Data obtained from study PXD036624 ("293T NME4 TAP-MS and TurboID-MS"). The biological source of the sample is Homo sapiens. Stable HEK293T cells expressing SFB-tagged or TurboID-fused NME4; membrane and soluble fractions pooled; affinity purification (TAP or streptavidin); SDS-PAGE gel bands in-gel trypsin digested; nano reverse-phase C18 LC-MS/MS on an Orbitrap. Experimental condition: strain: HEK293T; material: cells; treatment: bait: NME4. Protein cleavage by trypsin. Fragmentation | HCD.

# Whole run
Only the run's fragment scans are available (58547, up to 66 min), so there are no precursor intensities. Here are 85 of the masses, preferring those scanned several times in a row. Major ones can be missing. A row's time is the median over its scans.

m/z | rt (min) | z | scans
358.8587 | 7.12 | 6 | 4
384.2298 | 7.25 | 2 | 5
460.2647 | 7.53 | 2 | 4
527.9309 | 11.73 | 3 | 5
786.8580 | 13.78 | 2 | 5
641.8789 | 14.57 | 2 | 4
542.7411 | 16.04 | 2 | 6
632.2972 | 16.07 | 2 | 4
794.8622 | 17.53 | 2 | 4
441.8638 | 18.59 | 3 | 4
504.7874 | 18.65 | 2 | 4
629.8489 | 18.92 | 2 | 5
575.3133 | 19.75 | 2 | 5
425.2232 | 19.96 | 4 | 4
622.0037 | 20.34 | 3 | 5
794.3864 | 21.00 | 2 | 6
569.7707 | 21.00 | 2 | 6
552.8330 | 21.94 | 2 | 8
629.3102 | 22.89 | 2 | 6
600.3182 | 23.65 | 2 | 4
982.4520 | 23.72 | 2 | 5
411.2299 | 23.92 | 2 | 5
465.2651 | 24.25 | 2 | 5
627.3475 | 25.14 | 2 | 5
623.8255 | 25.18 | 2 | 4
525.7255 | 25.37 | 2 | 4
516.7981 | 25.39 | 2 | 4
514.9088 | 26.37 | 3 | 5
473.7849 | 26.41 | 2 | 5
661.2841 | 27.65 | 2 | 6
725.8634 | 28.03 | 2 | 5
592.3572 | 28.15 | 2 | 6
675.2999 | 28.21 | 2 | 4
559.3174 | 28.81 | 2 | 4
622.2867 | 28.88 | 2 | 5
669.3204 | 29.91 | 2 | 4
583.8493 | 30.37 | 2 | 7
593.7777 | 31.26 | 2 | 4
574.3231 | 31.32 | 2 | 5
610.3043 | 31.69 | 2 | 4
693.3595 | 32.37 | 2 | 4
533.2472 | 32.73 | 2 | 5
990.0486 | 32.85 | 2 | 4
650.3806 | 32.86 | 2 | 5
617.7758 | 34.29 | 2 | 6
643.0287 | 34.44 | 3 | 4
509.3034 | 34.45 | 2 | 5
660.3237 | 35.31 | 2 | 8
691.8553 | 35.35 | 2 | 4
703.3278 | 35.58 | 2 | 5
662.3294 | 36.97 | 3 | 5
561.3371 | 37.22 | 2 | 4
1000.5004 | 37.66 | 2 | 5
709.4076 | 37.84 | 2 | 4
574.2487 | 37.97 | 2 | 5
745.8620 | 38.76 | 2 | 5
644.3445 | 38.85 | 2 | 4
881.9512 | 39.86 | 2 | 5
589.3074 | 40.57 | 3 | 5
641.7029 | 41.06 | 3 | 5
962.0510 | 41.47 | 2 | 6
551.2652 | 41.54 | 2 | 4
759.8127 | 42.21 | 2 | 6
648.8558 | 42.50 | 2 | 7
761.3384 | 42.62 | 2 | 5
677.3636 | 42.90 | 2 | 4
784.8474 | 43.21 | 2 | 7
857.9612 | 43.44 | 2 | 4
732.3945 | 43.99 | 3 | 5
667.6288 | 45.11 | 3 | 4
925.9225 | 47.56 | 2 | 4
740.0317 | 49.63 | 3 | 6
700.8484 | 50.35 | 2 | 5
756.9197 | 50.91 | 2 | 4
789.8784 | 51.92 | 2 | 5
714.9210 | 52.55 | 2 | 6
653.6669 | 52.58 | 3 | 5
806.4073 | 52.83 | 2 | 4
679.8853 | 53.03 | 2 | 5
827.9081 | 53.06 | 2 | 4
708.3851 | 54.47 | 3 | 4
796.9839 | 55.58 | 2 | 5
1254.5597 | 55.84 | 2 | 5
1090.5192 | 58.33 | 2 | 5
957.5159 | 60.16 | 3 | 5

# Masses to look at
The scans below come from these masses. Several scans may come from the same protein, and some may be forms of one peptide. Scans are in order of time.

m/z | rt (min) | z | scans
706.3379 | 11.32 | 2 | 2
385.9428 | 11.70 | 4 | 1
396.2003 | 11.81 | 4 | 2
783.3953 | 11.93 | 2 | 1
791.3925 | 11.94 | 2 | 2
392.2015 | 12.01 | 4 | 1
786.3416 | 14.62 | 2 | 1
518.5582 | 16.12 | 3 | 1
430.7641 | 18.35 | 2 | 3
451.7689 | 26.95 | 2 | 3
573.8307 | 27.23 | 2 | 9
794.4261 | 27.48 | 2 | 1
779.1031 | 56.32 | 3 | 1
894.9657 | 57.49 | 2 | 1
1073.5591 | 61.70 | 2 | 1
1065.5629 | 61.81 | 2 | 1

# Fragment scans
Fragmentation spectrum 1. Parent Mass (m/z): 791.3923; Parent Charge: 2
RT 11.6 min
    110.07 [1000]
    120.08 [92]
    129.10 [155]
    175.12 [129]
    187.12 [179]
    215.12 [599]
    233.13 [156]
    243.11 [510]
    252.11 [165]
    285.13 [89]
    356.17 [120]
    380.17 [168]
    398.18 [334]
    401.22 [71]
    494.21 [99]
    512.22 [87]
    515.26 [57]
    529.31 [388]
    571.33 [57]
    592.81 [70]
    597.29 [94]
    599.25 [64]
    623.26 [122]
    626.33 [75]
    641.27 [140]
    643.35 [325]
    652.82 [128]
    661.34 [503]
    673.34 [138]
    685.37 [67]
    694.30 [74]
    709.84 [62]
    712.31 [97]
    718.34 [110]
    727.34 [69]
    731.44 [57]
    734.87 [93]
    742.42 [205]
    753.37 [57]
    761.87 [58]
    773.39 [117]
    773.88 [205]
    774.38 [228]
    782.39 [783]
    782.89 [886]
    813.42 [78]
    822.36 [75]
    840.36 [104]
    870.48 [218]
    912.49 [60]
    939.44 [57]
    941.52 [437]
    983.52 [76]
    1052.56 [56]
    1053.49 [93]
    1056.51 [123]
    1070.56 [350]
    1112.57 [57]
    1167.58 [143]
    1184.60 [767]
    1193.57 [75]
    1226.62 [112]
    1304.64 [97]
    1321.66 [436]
Peak labels:
529.31  y4
643.35  y5 +N
742.42  y6 +V
870.48  y7 +Q
941.52  y8 +A
1070.56  y9 +E
1184.60  y10 +N
592.81  y10^2+
1321.66  y11 +H
661.34  y11^2+
734.87  y12^2+ +F
398.18  b3 +[+42.0106]-AFH
641.27  b5 +NE
712.31  b6 +A
840.36  b7 +Q
939.44  b8 +V
718.34  b12^2+
129.10  y1-H2O
626.33  y5-NH3
1052.56  y9-H2O
1167.58  y10-NH3
1304.64  y11-NH3
652.82  y11-NH3^2+
243.11  b2-H2O
380.17  b3-H2O
494.21  b4-H2O
623.26  b5-H2O
694.30  b6-H2O
822.36  b7-H2O
233.13  a2
782.39  precursor-H2O^2+
252.11  internal HN
285.13  internal FH
110.07  Imm-H
120.08  Imm-F
782.89  precursor-H2O^2+ 13C
Hits: {"[+42.0106]-AFHNEAQVNPERK": 0.80}

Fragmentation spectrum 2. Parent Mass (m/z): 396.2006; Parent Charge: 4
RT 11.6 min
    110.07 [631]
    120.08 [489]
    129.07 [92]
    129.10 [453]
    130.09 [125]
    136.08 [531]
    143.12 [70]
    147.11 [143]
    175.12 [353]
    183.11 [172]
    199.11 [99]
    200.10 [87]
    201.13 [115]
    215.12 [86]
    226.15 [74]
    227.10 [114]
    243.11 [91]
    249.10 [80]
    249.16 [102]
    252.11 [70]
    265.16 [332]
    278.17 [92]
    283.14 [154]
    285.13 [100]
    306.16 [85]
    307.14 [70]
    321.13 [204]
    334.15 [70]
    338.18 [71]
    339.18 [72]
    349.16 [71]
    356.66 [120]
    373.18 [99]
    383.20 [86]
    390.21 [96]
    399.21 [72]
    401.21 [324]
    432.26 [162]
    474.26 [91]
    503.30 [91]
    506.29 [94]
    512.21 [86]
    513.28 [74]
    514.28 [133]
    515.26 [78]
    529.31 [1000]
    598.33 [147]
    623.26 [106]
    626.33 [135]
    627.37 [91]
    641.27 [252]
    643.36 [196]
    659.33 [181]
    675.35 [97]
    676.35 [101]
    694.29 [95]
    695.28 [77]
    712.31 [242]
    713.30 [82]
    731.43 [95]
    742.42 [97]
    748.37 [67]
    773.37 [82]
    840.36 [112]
Peak labels:
147.11  y1 +K
432.26  y3 +ER
529.31  y4 +P
265.16  y4^2+
643.36  y5 +N
742.42  y6 +V
641.27  b5
321.13  b5^2+
712.31  b6 +A
356.66  b6^2+
840.36  b7 +Q
129.10  y1-H2O
130.09  y1-NH3
626.33  y5-NH3
243.11  b2-H2O
623.26  b5-H2O
694.29  b6-H2O
695.28  b6-NH3
199.11  internal PE-CO
200.10  internal AQ
227.10  internal PE
252.11  internal HN
285.13  internal FH
383.20  internal PER
110.07  Imm-H
120.08  Imm-F
Hits: {"[+42.0106]-AFHNEAQVNPERK": 0.80}

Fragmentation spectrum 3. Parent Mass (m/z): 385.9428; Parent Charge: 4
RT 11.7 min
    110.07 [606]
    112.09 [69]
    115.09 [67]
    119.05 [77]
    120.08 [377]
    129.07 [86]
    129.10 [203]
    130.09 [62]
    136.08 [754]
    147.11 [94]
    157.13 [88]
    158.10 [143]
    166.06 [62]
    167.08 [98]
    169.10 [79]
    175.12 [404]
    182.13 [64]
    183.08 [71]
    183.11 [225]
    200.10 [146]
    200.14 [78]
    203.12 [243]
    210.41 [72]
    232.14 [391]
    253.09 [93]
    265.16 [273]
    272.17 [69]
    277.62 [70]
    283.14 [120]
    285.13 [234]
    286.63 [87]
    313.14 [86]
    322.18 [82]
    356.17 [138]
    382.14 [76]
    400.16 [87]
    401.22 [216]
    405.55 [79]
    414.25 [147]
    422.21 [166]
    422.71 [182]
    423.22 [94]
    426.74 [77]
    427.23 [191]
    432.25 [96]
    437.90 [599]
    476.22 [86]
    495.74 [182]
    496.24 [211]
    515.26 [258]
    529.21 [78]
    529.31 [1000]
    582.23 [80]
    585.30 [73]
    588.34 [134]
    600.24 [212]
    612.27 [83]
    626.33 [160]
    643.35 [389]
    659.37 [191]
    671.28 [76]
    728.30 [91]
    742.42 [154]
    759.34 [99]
Peak labels:
147.11  y1 +K
529.31  y4 +PER
265.16  y4^2+
643.35  y5 +N
322.18  y5^2+
742.42  y6 +V
356.17  b3 +AFH
600.24  b5 +N[+0.9840]E
671.28  b6 +A
129.10  y1-H2O
130.09  y1-NH3
414.25  y3-H2O
626.33  y5-NH3
426.74  y7-H2O^2+
427.23  y7-NH3^2+
582.23  b5-H2O
382.14  internal HN[+0.9840]E
400.16  internal FHN[+0.9840]
529.21  internal FHN[+0.9840]E
110.07  Imm-H
112.09  Imm-R-NH3
120.08  Imm-F
Hits: {"AFHN[+0.9840]EAQVNPERK": 0.95}

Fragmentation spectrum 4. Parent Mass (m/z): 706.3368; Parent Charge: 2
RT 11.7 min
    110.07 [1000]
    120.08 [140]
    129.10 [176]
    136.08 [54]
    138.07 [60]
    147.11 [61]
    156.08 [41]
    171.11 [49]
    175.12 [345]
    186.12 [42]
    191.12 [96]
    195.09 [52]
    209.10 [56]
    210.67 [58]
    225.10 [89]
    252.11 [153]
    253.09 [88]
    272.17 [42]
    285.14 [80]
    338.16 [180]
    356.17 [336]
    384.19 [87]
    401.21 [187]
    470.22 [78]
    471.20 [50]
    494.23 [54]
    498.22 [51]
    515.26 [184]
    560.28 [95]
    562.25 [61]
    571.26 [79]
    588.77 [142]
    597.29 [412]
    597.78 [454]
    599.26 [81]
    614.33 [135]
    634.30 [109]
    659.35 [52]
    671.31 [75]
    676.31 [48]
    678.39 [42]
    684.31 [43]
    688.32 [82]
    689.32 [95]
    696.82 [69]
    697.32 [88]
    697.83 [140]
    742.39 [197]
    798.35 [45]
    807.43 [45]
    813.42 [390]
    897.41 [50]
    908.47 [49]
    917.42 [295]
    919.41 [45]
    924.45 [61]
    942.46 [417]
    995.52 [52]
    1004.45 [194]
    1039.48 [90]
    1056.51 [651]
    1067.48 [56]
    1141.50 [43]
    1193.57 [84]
Peak labels:
175.12  y1 +R
401.21  y3 +PE
515.26  y4 +N
614.33  y5 +V
742.39  y6 +Q
813.42  y7 +A
942.46  y8 +E
1056.51  y9 +N
1193.57  y10 +H
597.29  y10^2+
356.17  b3 +AFH
470.22  b4 +N
599.26  b5 +E
798.35  b7 +AQ
384.19  y3-NH3
924.45  y8-H2O
1039.48  y9-NH3
588.77  y10-NH3^2+
338.16  b3-H2O
191.12  a2
571.26  a5
697.83  precursor-NH3^2+
252.11  internal HN
285.14  internal FH
110.07  Imm-H
120.08  Imm-F
597.78  y10^2+ 13C
Hits: {"AFHNEAQVNPER": 0.90}

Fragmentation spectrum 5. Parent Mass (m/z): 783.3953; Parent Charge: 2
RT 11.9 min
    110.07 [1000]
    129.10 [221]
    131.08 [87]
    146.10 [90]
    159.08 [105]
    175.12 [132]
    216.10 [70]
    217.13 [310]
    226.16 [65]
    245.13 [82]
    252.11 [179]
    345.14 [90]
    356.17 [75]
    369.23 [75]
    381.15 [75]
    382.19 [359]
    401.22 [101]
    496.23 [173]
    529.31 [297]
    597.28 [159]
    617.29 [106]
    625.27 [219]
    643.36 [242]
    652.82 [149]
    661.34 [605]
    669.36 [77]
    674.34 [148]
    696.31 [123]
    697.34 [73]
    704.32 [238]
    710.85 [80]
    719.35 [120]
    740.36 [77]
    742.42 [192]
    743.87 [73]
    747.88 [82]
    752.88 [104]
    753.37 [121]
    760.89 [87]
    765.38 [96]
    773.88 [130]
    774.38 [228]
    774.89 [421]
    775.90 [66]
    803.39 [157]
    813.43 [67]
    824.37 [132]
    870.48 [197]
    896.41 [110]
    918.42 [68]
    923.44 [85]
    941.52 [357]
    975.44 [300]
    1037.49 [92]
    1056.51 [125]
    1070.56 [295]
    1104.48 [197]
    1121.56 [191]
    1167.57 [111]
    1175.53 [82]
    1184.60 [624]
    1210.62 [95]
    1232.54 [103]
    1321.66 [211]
Compared with scan 3, the neutral mass is about 25.03 Da heavier. Shared peaks include scan 3's y4, y5 and y6. Shifted by that mass: scan 3's b5 to 625.27, b6 to 696.31.
Peak labels:
529.31  y4
643.36  y5 +N
742.42  y6 +V
870.48  y7 +Q
941.52  y8 +A
1070.56  y9 +E
1184.60  y10 +N
1321.66  y11 +H
661.34  y11^2+
245.13  b2 +[+26.0157]-AF
382.19  b3 +H
496.23  b4 +N
625.27  b5 +E
696.31  b6 +A
824.37  b7 +Q
923.44  b8 +V
1037.49  b9 +N
129.10  y1-H2O
1167.57  y10-NH3
652.82  y11-NH3^2+
217.13  a2
774.38  precursor-H2O^2+
774.89  precursor-NH3^2+
252.11  internal HN
381.15  internal HNE
110.07  Imm-H
Hits: {"[+26.0157]-AFHNEAQVNPERK": 0.65}

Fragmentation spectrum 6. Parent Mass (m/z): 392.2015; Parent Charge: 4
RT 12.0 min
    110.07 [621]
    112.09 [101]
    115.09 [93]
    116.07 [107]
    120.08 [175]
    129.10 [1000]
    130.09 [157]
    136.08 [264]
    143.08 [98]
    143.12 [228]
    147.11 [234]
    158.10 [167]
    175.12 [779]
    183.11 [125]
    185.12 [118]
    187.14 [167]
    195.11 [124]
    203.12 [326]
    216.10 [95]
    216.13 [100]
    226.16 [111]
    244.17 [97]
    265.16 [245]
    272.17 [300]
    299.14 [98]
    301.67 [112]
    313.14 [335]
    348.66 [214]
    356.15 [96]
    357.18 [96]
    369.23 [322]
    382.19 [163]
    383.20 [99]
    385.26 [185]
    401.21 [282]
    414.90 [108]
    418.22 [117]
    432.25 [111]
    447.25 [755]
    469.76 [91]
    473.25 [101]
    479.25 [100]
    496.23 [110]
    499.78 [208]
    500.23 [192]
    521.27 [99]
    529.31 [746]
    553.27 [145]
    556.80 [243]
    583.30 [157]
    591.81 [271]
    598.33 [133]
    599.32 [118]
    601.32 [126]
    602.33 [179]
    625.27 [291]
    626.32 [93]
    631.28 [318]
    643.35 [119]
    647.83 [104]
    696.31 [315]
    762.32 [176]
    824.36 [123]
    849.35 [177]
Compared with scan 3, this peptide measures about 25.03 Da heavier. The peaks in common include that scan's y1, y4, y4^2+ and y5. Shifted by that mass: scan 3's b5 to 625.27, b6 to 696.31.
Peak labels:
147.11  y1 +K
432.25  y3 +ER
529.31  y4 +P
265.16  y4^2+
643.35  y5 +N
382.19  b3 +[+26.0157]-AFH
496.23  b4 +N
625.27  b5 +E
313.14  b5^2+
696.31  b6 +A
348.66  b6^2+
824.36  b7 +Q
129.10  y1-H2O
130.09  y1-NH3
626.32  y5-NH3
383.20  internal PER
110.07  Imm-H
112.09  Imm-R-NH3
120.08  Imm-F
Hits: {"[+26.0157]-AFHNEAQVNPERK": 0.85}

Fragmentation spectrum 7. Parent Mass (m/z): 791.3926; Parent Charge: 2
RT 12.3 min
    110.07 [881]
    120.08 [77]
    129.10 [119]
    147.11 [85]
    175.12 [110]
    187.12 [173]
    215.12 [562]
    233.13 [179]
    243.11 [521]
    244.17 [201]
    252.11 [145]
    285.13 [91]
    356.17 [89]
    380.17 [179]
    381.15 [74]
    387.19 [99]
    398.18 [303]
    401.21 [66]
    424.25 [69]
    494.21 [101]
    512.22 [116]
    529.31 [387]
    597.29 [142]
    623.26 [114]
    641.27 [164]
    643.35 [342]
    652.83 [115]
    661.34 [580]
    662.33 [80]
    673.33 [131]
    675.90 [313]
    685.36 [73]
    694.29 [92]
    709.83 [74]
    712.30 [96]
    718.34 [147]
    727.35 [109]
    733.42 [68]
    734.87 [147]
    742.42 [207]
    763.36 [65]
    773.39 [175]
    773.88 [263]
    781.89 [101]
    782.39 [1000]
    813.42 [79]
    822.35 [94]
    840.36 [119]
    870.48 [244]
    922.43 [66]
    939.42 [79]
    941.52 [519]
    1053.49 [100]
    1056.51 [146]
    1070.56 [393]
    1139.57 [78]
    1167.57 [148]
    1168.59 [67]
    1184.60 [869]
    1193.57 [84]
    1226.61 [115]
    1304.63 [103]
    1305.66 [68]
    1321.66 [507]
Compared with scan 6, this peptide measures about 15.99 Da heavier. The peaks in common include that scan's y1, y4 and y5. Moved by the same mass: scan 6's b3 to 398.18, b5 to 641.27, b6 to 712.30, b7 to 840.36.
Peak labels:
147.11  y1 +K
529.31  y4 +PER
643.35  y5 +N
742.42  y6 +V
870.48  y7 +Q
941.52  y8 +A
1070.56  y9 +E
1184.60  y10 +N
1321.66  y11 +H
661.34  y11^2+
734.87  y12^2+ +F
398.18  b3 +[+42.0106]-AFH
641.27  b5 +NE
712.30  b6 +A
840.36  b7 +Q
718.34  b12^2+
129.10  y1-H2O
1167.57  y10-NH3
1304.63  y11-NH3
652.83  y11-NH3^2+
243.11  b2-H2O
380.17  b3-H2O
494.21  b4-H2O
623.26  b5-H2O
694.29  b6-H2O
822.35  b7-H2O
709.83  b12-NH3^2+
233.13  a2
782.39  precursor-H2O^2+
252.11  internal HN
285.13  internal FH
381.15  internal HNE
110.07  Imm-H
120.08  Imm-F
Hits: {"[+42.0106]-AFHNEAQVNPERK": 0.80}

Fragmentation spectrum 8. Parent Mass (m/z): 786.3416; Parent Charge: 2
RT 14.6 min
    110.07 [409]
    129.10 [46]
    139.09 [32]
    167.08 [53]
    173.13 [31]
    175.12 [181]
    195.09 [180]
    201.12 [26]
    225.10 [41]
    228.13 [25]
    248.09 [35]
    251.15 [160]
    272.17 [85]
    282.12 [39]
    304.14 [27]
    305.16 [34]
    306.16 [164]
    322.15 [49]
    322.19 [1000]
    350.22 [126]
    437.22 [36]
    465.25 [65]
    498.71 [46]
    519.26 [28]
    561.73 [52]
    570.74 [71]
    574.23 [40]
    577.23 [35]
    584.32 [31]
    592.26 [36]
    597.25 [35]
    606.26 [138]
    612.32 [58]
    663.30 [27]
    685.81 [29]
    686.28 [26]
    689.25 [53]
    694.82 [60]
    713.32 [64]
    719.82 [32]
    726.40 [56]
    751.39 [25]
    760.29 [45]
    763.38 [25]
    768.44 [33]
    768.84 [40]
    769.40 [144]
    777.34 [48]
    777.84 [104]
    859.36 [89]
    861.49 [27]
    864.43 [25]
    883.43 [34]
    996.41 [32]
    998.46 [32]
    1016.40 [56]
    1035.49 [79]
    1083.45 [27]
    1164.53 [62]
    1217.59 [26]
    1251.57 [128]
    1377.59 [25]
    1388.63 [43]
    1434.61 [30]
Peak labels:
248.09  y2 +ND
713.32  y7
883.43  y9 +AV
998.46  y10 +D
1377.59  y13 +SYE
1434.61  y14 +G
195.09  b2 +HG
282.12  b3 +S
574.23  b5 +YE
689.25  b6 +D
760.29  b7 +A
859.36  b8 +V
996.41  b9 +H
498.71  b9^2+
1083.45  b10 +S
570.74  b11^2+ +G
606.26  b12^2+ +A
719.82  b14^2+ +LN
561.73  b11-H2O^2+
597.25  b12-H2O^2+
777.34  precursor-H2O^2+
110.07  Imm-H
Hits: {"HGSYEDAVHSGALND": 0.99}

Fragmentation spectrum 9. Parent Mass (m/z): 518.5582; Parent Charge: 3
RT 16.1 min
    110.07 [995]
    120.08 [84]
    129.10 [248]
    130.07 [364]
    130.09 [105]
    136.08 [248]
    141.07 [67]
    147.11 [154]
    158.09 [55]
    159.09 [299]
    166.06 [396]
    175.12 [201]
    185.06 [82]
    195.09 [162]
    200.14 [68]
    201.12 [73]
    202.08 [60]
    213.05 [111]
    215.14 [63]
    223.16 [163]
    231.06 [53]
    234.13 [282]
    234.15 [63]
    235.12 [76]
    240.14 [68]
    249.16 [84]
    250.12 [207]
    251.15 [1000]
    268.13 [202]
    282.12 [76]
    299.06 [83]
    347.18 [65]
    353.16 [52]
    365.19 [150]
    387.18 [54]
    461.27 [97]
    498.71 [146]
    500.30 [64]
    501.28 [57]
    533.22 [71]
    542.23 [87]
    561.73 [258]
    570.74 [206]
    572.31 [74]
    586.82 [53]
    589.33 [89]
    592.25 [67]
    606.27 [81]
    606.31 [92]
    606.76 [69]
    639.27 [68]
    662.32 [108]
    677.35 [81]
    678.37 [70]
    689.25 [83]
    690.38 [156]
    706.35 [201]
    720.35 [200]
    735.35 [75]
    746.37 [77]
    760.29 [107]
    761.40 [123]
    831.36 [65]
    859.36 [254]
Peak labels: no assignments
Hits: unassigned

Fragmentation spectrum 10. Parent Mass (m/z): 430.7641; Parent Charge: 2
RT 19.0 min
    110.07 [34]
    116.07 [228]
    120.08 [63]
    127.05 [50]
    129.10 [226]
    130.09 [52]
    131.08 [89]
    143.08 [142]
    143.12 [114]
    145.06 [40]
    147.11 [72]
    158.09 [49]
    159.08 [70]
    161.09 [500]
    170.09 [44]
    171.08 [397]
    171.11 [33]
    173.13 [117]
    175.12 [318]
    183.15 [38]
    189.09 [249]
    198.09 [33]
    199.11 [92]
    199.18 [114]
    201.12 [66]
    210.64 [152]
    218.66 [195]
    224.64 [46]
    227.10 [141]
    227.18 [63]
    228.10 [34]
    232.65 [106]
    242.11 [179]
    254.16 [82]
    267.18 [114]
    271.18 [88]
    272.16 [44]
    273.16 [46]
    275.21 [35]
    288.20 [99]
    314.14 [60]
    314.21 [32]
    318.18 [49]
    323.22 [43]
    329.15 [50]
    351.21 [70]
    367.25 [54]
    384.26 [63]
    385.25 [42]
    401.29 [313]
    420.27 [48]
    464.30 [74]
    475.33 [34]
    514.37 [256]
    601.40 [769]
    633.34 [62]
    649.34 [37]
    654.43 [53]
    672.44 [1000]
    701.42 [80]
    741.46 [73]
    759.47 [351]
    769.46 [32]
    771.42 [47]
Peak labels:
175.12  y1 +R
288.20  y2 +L
401.29  y3 +I
514.37  y4 +I
601.40  y5 +S
672.44  y6 +A
759.47  y7 +S
189.09  b2 +TS
158.09  y1-NH3
271.18  y2-NH3
384.26  y3-NH3
654.43  y6-H2O
741.46  y7-H2O
171.08  b2-H2O
242.11  b3-H2O
329.15  b4-H2O
161.09  a2
131.08  internal SA-CO
159.08  internal SA
173.13  internal SI-CO
199.18  internal II-CO
201.12  internal SI
227.18  internal II
314.21  internal SII
385.25  internal ASII
Hits: {"TSASIILR": 0.99}
Probable co-eluting peptide: LPRPPPPEMPESLKK [z=4] - y1 147.11, y2 275.21, b3 367.25, b4 464.30, y4 475.33, y6 701.42

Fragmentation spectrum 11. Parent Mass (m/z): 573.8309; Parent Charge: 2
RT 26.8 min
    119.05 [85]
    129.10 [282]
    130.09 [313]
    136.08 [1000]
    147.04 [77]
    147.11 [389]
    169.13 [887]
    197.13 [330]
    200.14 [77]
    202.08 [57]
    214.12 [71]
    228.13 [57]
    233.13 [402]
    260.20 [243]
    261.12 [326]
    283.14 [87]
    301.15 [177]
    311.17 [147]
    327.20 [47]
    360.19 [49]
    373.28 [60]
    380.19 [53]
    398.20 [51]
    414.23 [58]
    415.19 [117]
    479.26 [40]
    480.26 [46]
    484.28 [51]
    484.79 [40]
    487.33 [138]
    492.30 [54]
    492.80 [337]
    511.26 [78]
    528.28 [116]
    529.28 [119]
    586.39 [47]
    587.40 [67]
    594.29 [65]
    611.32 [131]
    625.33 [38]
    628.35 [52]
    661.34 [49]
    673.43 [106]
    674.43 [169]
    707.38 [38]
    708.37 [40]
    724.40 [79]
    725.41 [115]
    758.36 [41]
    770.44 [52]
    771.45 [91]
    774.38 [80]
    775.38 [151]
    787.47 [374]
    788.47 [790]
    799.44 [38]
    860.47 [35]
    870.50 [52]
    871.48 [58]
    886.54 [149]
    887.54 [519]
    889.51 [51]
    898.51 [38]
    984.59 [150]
Peak labels:
147.11  y1 +K
260.20  y2 +L
373.28  y3 +I
487.33  y4 +N
586.39  y5 +V
673.43  y6 +S
787.47  y7 +N
886.54  y8 +V
492.30  y9^2+ +P
261.12  b2 +YP
360.19  b3 +V
774.38  b7
129.10  y1-H2O
130.09  y1-NH3
770.44  y7-NH3
233.13  a2
283.14  internal VNS-H2O
301.15  internal VNS
311.17  internal PVN
327.20  internal VNI
398.20  internal PVNS
414.23  internal SVNI
611.32  internal PVNSVN
136.08  Imm-Y
Hits: {"YPVNSVNILK": 0.99}

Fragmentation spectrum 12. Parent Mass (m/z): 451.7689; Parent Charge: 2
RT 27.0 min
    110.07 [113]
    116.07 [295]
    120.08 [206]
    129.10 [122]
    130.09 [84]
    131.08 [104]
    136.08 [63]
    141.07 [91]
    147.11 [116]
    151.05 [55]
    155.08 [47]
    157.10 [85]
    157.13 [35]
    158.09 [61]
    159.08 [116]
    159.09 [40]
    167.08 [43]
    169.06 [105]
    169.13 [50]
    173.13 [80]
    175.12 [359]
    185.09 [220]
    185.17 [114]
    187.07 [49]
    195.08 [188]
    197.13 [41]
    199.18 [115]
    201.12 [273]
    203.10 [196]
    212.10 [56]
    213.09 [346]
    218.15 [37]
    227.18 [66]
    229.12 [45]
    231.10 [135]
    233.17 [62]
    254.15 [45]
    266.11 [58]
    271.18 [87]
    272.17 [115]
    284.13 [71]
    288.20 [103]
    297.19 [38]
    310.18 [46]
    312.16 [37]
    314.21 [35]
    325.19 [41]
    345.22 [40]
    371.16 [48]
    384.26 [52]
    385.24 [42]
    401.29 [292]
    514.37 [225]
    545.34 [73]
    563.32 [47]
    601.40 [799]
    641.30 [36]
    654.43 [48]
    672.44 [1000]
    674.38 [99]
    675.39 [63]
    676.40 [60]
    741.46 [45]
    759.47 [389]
Against scan 10, this peptide measures about 42.01 Da heavier. Shared peaks include that scan's y1, y2, y3, y4, y5, y6 and y7. Moved by the same mass: scan 10's b2 to 231.10.
Peak labels:
175.12  y1 +R
288.20  y2 +L
401.29  y3 +I
514.37  y4 +I
601.40  y5 +S
672.44  y6 +A
759.47  y7 +S
231.10  b2 +[+42.0106]-TS
158.09  y1-NH3
271.18  y2-NH3
384.26  y3-NH3
654.43  y6-H2O
741.46  y7-H2O
213.09  b2-H2O
284.13  b3-H2O
371.16  b4-H2O
116.07  a1
203.10  a2
131.08  internal SA-CO
141.07  internal SA-H2O
159.08  internal SA
173.13  internal SI-CO
199.18  internal II-CO
201.12  internal SI
227.18  internal II
314.21  internal SII
385.24  internal ASII
Hits: {"[+42.0106]-TSASIILR": 0.80}

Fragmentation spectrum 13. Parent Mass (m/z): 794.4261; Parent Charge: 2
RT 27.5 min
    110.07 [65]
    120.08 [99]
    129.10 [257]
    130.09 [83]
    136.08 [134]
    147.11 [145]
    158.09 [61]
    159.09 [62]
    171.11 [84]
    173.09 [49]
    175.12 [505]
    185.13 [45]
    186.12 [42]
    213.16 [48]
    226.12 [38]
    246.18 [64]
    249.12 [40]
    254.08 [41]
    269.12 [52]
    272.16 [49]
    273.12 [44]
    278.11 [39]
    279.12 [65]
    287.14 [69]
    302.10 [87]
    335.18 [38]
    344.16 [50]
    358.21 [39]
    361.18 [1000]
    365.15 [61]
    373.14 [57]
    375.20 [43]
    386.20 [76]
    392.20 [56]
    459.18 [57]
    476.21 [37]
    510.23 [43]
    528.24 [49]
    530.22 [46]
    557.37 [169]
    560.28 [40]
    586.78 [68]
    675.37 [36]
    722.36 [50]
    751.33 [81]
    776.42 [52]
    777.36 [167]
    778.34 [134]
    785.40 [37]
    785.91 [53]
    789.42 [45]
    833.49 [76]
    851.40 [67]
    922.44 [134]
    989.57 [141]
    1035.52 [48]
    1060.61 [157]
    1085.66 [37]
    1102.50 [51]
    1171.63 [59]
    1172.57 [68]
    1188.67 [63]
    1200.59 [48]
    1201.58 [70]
Peak labels:
147.11  y1 +K
246.18  y2 +V
557.37  y5 +PTI
833.49  y7 +FE
989.57  y9 +GV
1060.61  y10 +A
1188.67  y11 +Q
528.24  b4
129.10  y1-H2O
130.09  y1-NH3
1171.63  y11-NH3
254.08  b2-H2O
510.23  b4-H2O
785.91  precursor-NH3^2+
375.20  internal AGVF
120.08  Imm-F
Hits: {"[+42.0106]-DNKQAGVFEPTIVK": 0.85}

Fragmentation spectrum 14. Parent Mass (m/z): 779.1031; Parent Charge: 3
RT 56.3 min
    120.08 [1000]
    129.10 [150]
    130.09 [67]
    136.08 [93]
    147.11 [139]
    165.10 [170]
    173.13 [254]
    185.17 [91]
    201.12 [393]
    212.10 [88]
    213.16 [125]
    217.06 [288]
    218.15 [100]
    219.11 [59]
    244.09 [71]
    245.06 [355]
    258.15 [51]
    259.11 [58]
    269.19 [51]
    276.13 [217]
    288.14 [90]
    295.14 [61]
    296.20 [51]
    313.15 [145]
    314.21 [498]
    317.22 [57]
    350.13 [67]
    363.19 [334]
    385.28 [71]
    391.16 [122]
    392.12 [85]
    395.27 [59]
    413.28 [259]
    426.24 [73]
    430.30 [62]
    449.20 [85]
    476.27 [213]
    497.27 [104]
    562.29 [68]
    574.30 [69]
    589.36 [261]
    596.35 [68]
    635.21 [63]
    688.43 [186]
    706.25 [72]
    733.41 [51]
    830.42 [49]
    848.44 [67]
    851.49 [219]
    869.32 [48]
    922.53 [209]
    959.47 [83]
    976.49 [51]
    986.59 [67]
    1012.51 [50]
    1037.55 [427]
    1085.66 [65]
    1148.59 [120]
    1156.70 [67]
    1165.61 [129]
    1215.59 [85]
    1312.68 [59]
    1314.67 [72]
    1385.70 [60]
Peak labels:
147.11  y1 +K
218.15  y2 +A
317.22  y3 +V
430.30  y4 +L
733.41  y7 +STD
848.44  y8 +D
976.49  y9 +Q
201.12  b2 +SL
314.21  b3 +L
413.28  b4 +V
129.10  y1-H2O
130.09  y1-NH3
830.42  y8-H2O
959.47  y9-NH3
1215.59  y12-NH3
1385.70  y14-NH3
296.20  b3-H2O
395.27  b4-H2O
173.13  a2
385.28  a4
295.14  internal PNT[-18.0106]
Hits: {"SLLVIPNT[-18.0106]LAVNAAQDSTDLVAK": 0.35}

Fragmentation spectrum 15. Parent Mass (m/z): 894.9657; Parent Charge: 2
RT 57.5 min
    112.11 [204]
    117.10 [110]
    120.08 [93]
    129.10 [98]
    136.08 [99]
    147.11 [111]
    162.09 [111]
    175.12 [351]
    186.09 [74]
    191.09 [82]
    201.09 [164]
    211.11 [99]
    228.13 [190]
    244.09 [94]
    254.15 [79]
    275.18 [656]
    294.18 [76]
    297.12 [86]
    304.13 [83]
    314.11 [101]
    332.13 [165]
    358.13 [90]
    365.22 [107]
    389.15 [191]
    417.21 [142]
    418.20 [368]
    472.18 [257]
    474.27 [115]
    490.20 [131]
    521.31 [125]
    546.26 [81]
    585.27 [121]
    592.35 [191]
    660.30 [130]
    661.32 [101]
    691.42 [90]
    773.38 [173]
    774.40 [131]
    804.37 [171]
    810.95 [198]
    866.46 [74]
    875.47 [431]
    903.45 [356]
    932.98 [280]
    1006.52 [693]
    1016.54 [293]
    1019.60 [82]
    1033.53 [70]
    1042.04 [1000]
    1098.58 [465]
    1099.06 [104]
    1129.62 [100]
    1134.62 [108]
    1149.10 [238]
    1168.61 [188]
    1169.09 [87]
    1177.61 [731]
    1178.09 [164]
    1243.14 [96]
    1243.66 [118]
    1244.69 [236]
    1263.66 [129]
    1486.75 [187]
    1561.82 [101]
Peak labels:
175.12  y1 +R
474.27  y4 +ELG
903.45  y8
1016.54  y9 +I
1129.62  y10 +L
1243.66  y11 +N
1486.75  y13 +NE
417.21  b3 +[+26.0157]-YIN
546.26  b4 +E
660.30  b5 +N
773.38  b6 +L
162.09  a1
275.18  a2
358.13  internal NEN
136.08  Imm-Y
Hits: {"[+26.0157]-YINENLIVNTDELGR": 0.90}

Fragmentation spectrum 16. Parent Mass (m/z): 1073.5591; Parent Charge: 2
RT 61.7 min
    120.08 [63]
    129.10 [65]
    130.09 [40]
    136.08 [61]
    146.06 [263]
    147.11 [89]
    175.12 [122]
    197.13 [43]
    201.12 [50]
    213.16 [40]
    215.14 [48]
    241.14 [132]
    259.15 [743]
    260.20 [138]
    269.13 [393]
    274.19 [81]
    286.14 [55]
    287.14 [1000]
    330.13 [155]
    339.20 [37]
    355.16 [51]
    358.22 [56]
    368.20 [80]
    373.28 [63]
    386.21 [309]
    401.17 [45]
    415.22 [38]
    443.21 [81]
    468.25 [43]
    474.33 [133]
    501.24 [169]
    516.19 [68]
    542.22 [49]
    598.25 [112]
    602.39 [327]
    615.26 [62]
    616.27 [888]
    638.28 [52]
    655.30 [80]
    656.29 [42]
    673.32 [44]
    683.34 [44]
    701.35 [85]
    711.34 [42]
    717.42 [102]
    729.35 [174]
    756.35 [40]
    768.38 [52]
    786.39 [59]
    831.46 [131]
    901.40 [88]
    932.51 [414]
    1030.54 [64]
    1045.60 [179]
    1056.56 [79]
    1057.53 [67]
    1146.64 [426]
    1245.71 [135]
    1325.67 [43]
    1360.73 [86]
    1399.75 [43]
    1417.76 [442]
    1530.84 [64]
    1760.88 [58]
Peak labels:
147.11  y1 +K
260.20  y2 +L
373.28  y3 +I
474.33  y4 +T
602.39  y6 +GA
717.42  y7 +D
831.46  y8 +N
932.51  y9 +T
1045.60  y10 +I
1146.64  y11 +T
1245.71  y12 +V
1360.73  y13 +D
1417.76  y14 +G
1530.84  y15 +I
1760.88  y17 +DD
287.14  b2 +[+26.0157]-M[+15.9949]L
386.21  b3 +V
501.24  b4 +D
616.27  b5 +D
729.35  b6 +I
901.40  b8 +GD
129.10  y1-H2O
130.09  y1-NH3
1399.75  y14-H2O
269.13  b2-H2O
368.20  b3-H2O
598.25  b5-H2O
711.34  b6-H2O
146.06  a1
259.15  a2
358.22  a3
701.35  a6
197.13  internal TI-H2O
201.12  internal VT
213.16  internal LV
215.14  internal TI
286.14  internal DIG
330.13  internal VDD
401.17  internal DDIG
443.21  internal LVDD
Hits: {"[+26.0157]-M[+15.9949]LVDDIGDVTITNDGATILK": 0.75}

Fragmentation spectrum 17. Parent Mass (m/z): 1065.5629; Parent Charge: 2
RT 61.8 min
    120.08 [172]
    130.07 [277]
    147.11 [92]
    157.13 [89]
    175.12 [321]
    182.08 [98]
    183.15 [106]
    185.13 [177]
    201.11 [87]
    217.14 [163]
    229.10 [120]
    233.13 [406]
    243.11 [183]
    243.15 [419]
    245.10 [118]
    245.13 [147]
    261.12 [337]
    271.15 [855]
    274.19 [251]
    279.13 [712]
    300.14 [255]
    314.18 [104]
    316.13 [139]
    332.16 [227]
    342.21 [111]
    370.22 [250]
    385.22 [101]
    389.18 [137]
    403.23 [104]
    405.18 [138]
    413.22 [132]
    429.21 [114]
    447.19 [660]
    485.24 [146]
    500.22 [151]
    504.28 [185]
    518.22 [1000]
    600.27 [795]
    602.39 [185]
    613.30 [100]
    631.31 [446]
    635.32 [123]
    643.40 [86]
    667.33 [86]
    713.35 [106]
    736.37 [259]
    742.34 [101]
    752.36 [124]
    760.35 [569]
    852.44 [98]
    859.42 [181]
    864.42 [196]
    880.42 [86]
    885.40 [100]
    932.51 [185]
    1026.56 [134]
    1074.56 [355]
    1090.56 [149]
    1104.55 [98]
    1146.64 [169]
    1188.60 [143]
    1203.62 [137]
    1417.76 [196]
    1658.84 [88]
Peak labels:
147.11  y1 +K
602.39  y6
932.51  y9 +TND
1146.64  y11 +TI
1417.76  y14 +GDV
271.15  b2 +[+26.0157]-ML
370.22  b3 +V
485.24  b4 +D
600.27  b5 +D
713.35  b6 +I
885.40  b8 +GD
752.36  b7-H2O
130.07  a1
243.15  a2
Hits: {"[+26.0157]-MLVDDIGDVTITNDGATILK": 0.90}

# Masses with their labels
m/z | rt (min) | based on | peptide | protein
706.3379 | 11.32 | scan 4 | AFHNEAQVNPER | TCP1
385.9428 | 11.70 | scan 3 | AFHN[+0.9840]EAQVNPERK | TCP1
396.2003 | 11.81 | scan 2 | [+42.0106]-AFHNEAQVNPERK (uncertain) | TCP1, if the peptide is right
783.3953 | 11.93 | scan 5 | [+26.0157]-AFHNEAQVNPERK (uncertain) | TCP1, if the peptide is right
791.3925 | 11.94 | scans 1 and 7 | [+42.0106]-AFHNEAQVNPERK (uncertain) | TCP1, if the peptide is right
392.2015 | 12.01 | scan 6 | [+26.0157]-AFHNEAQVNPERK | TCP1
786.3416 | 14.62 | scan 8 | HGSYEDAVHSGALND | TCP1
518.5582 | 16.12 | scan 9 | unknown | -
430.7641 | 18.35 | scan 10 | TSASIILR | TCP1
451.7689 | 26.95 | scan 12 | [+42.0106]-TSASIILR (uncertain) | TCP1, if the peptide is right
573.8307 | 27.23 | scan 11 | YPVNSVNILK | TCP1
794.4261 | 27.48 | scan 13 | [+42.0106]-DNKQAGVFEPTIVK | TCP1
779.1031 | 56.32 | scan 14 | SLLVIPNT[-18.0106]LAVNAAQDSTDLVAK (only a guess) | TCP1, if the peptide is right
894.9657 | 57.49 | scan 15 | [+26.0157]-YINENLIVNTDELGR | TCP1
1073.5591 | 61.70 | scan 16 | [+26.0157]-M[+15.9949]LVDDIGDVTITNDGATILK (uncertain) | TCP1, if the peptide is right
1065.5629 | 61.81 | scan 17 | [+26.0157]-MLVDDIGDVTITNDGATILK | TCP1

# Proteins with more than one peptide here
- Scans 3, 4, 6, 8, 10, 11, 13, 15 and 17: 8 peptides of T-complex protein 1 subunit alpha (TCP1, P17987). These scans cover residues 44-63, 131-145, 190-199, 371-378, 469-481, 497-510 and 542-556 of its 556 residues. Scans 1, 2, 5, 7, 12, 14 and 16 may belong here too.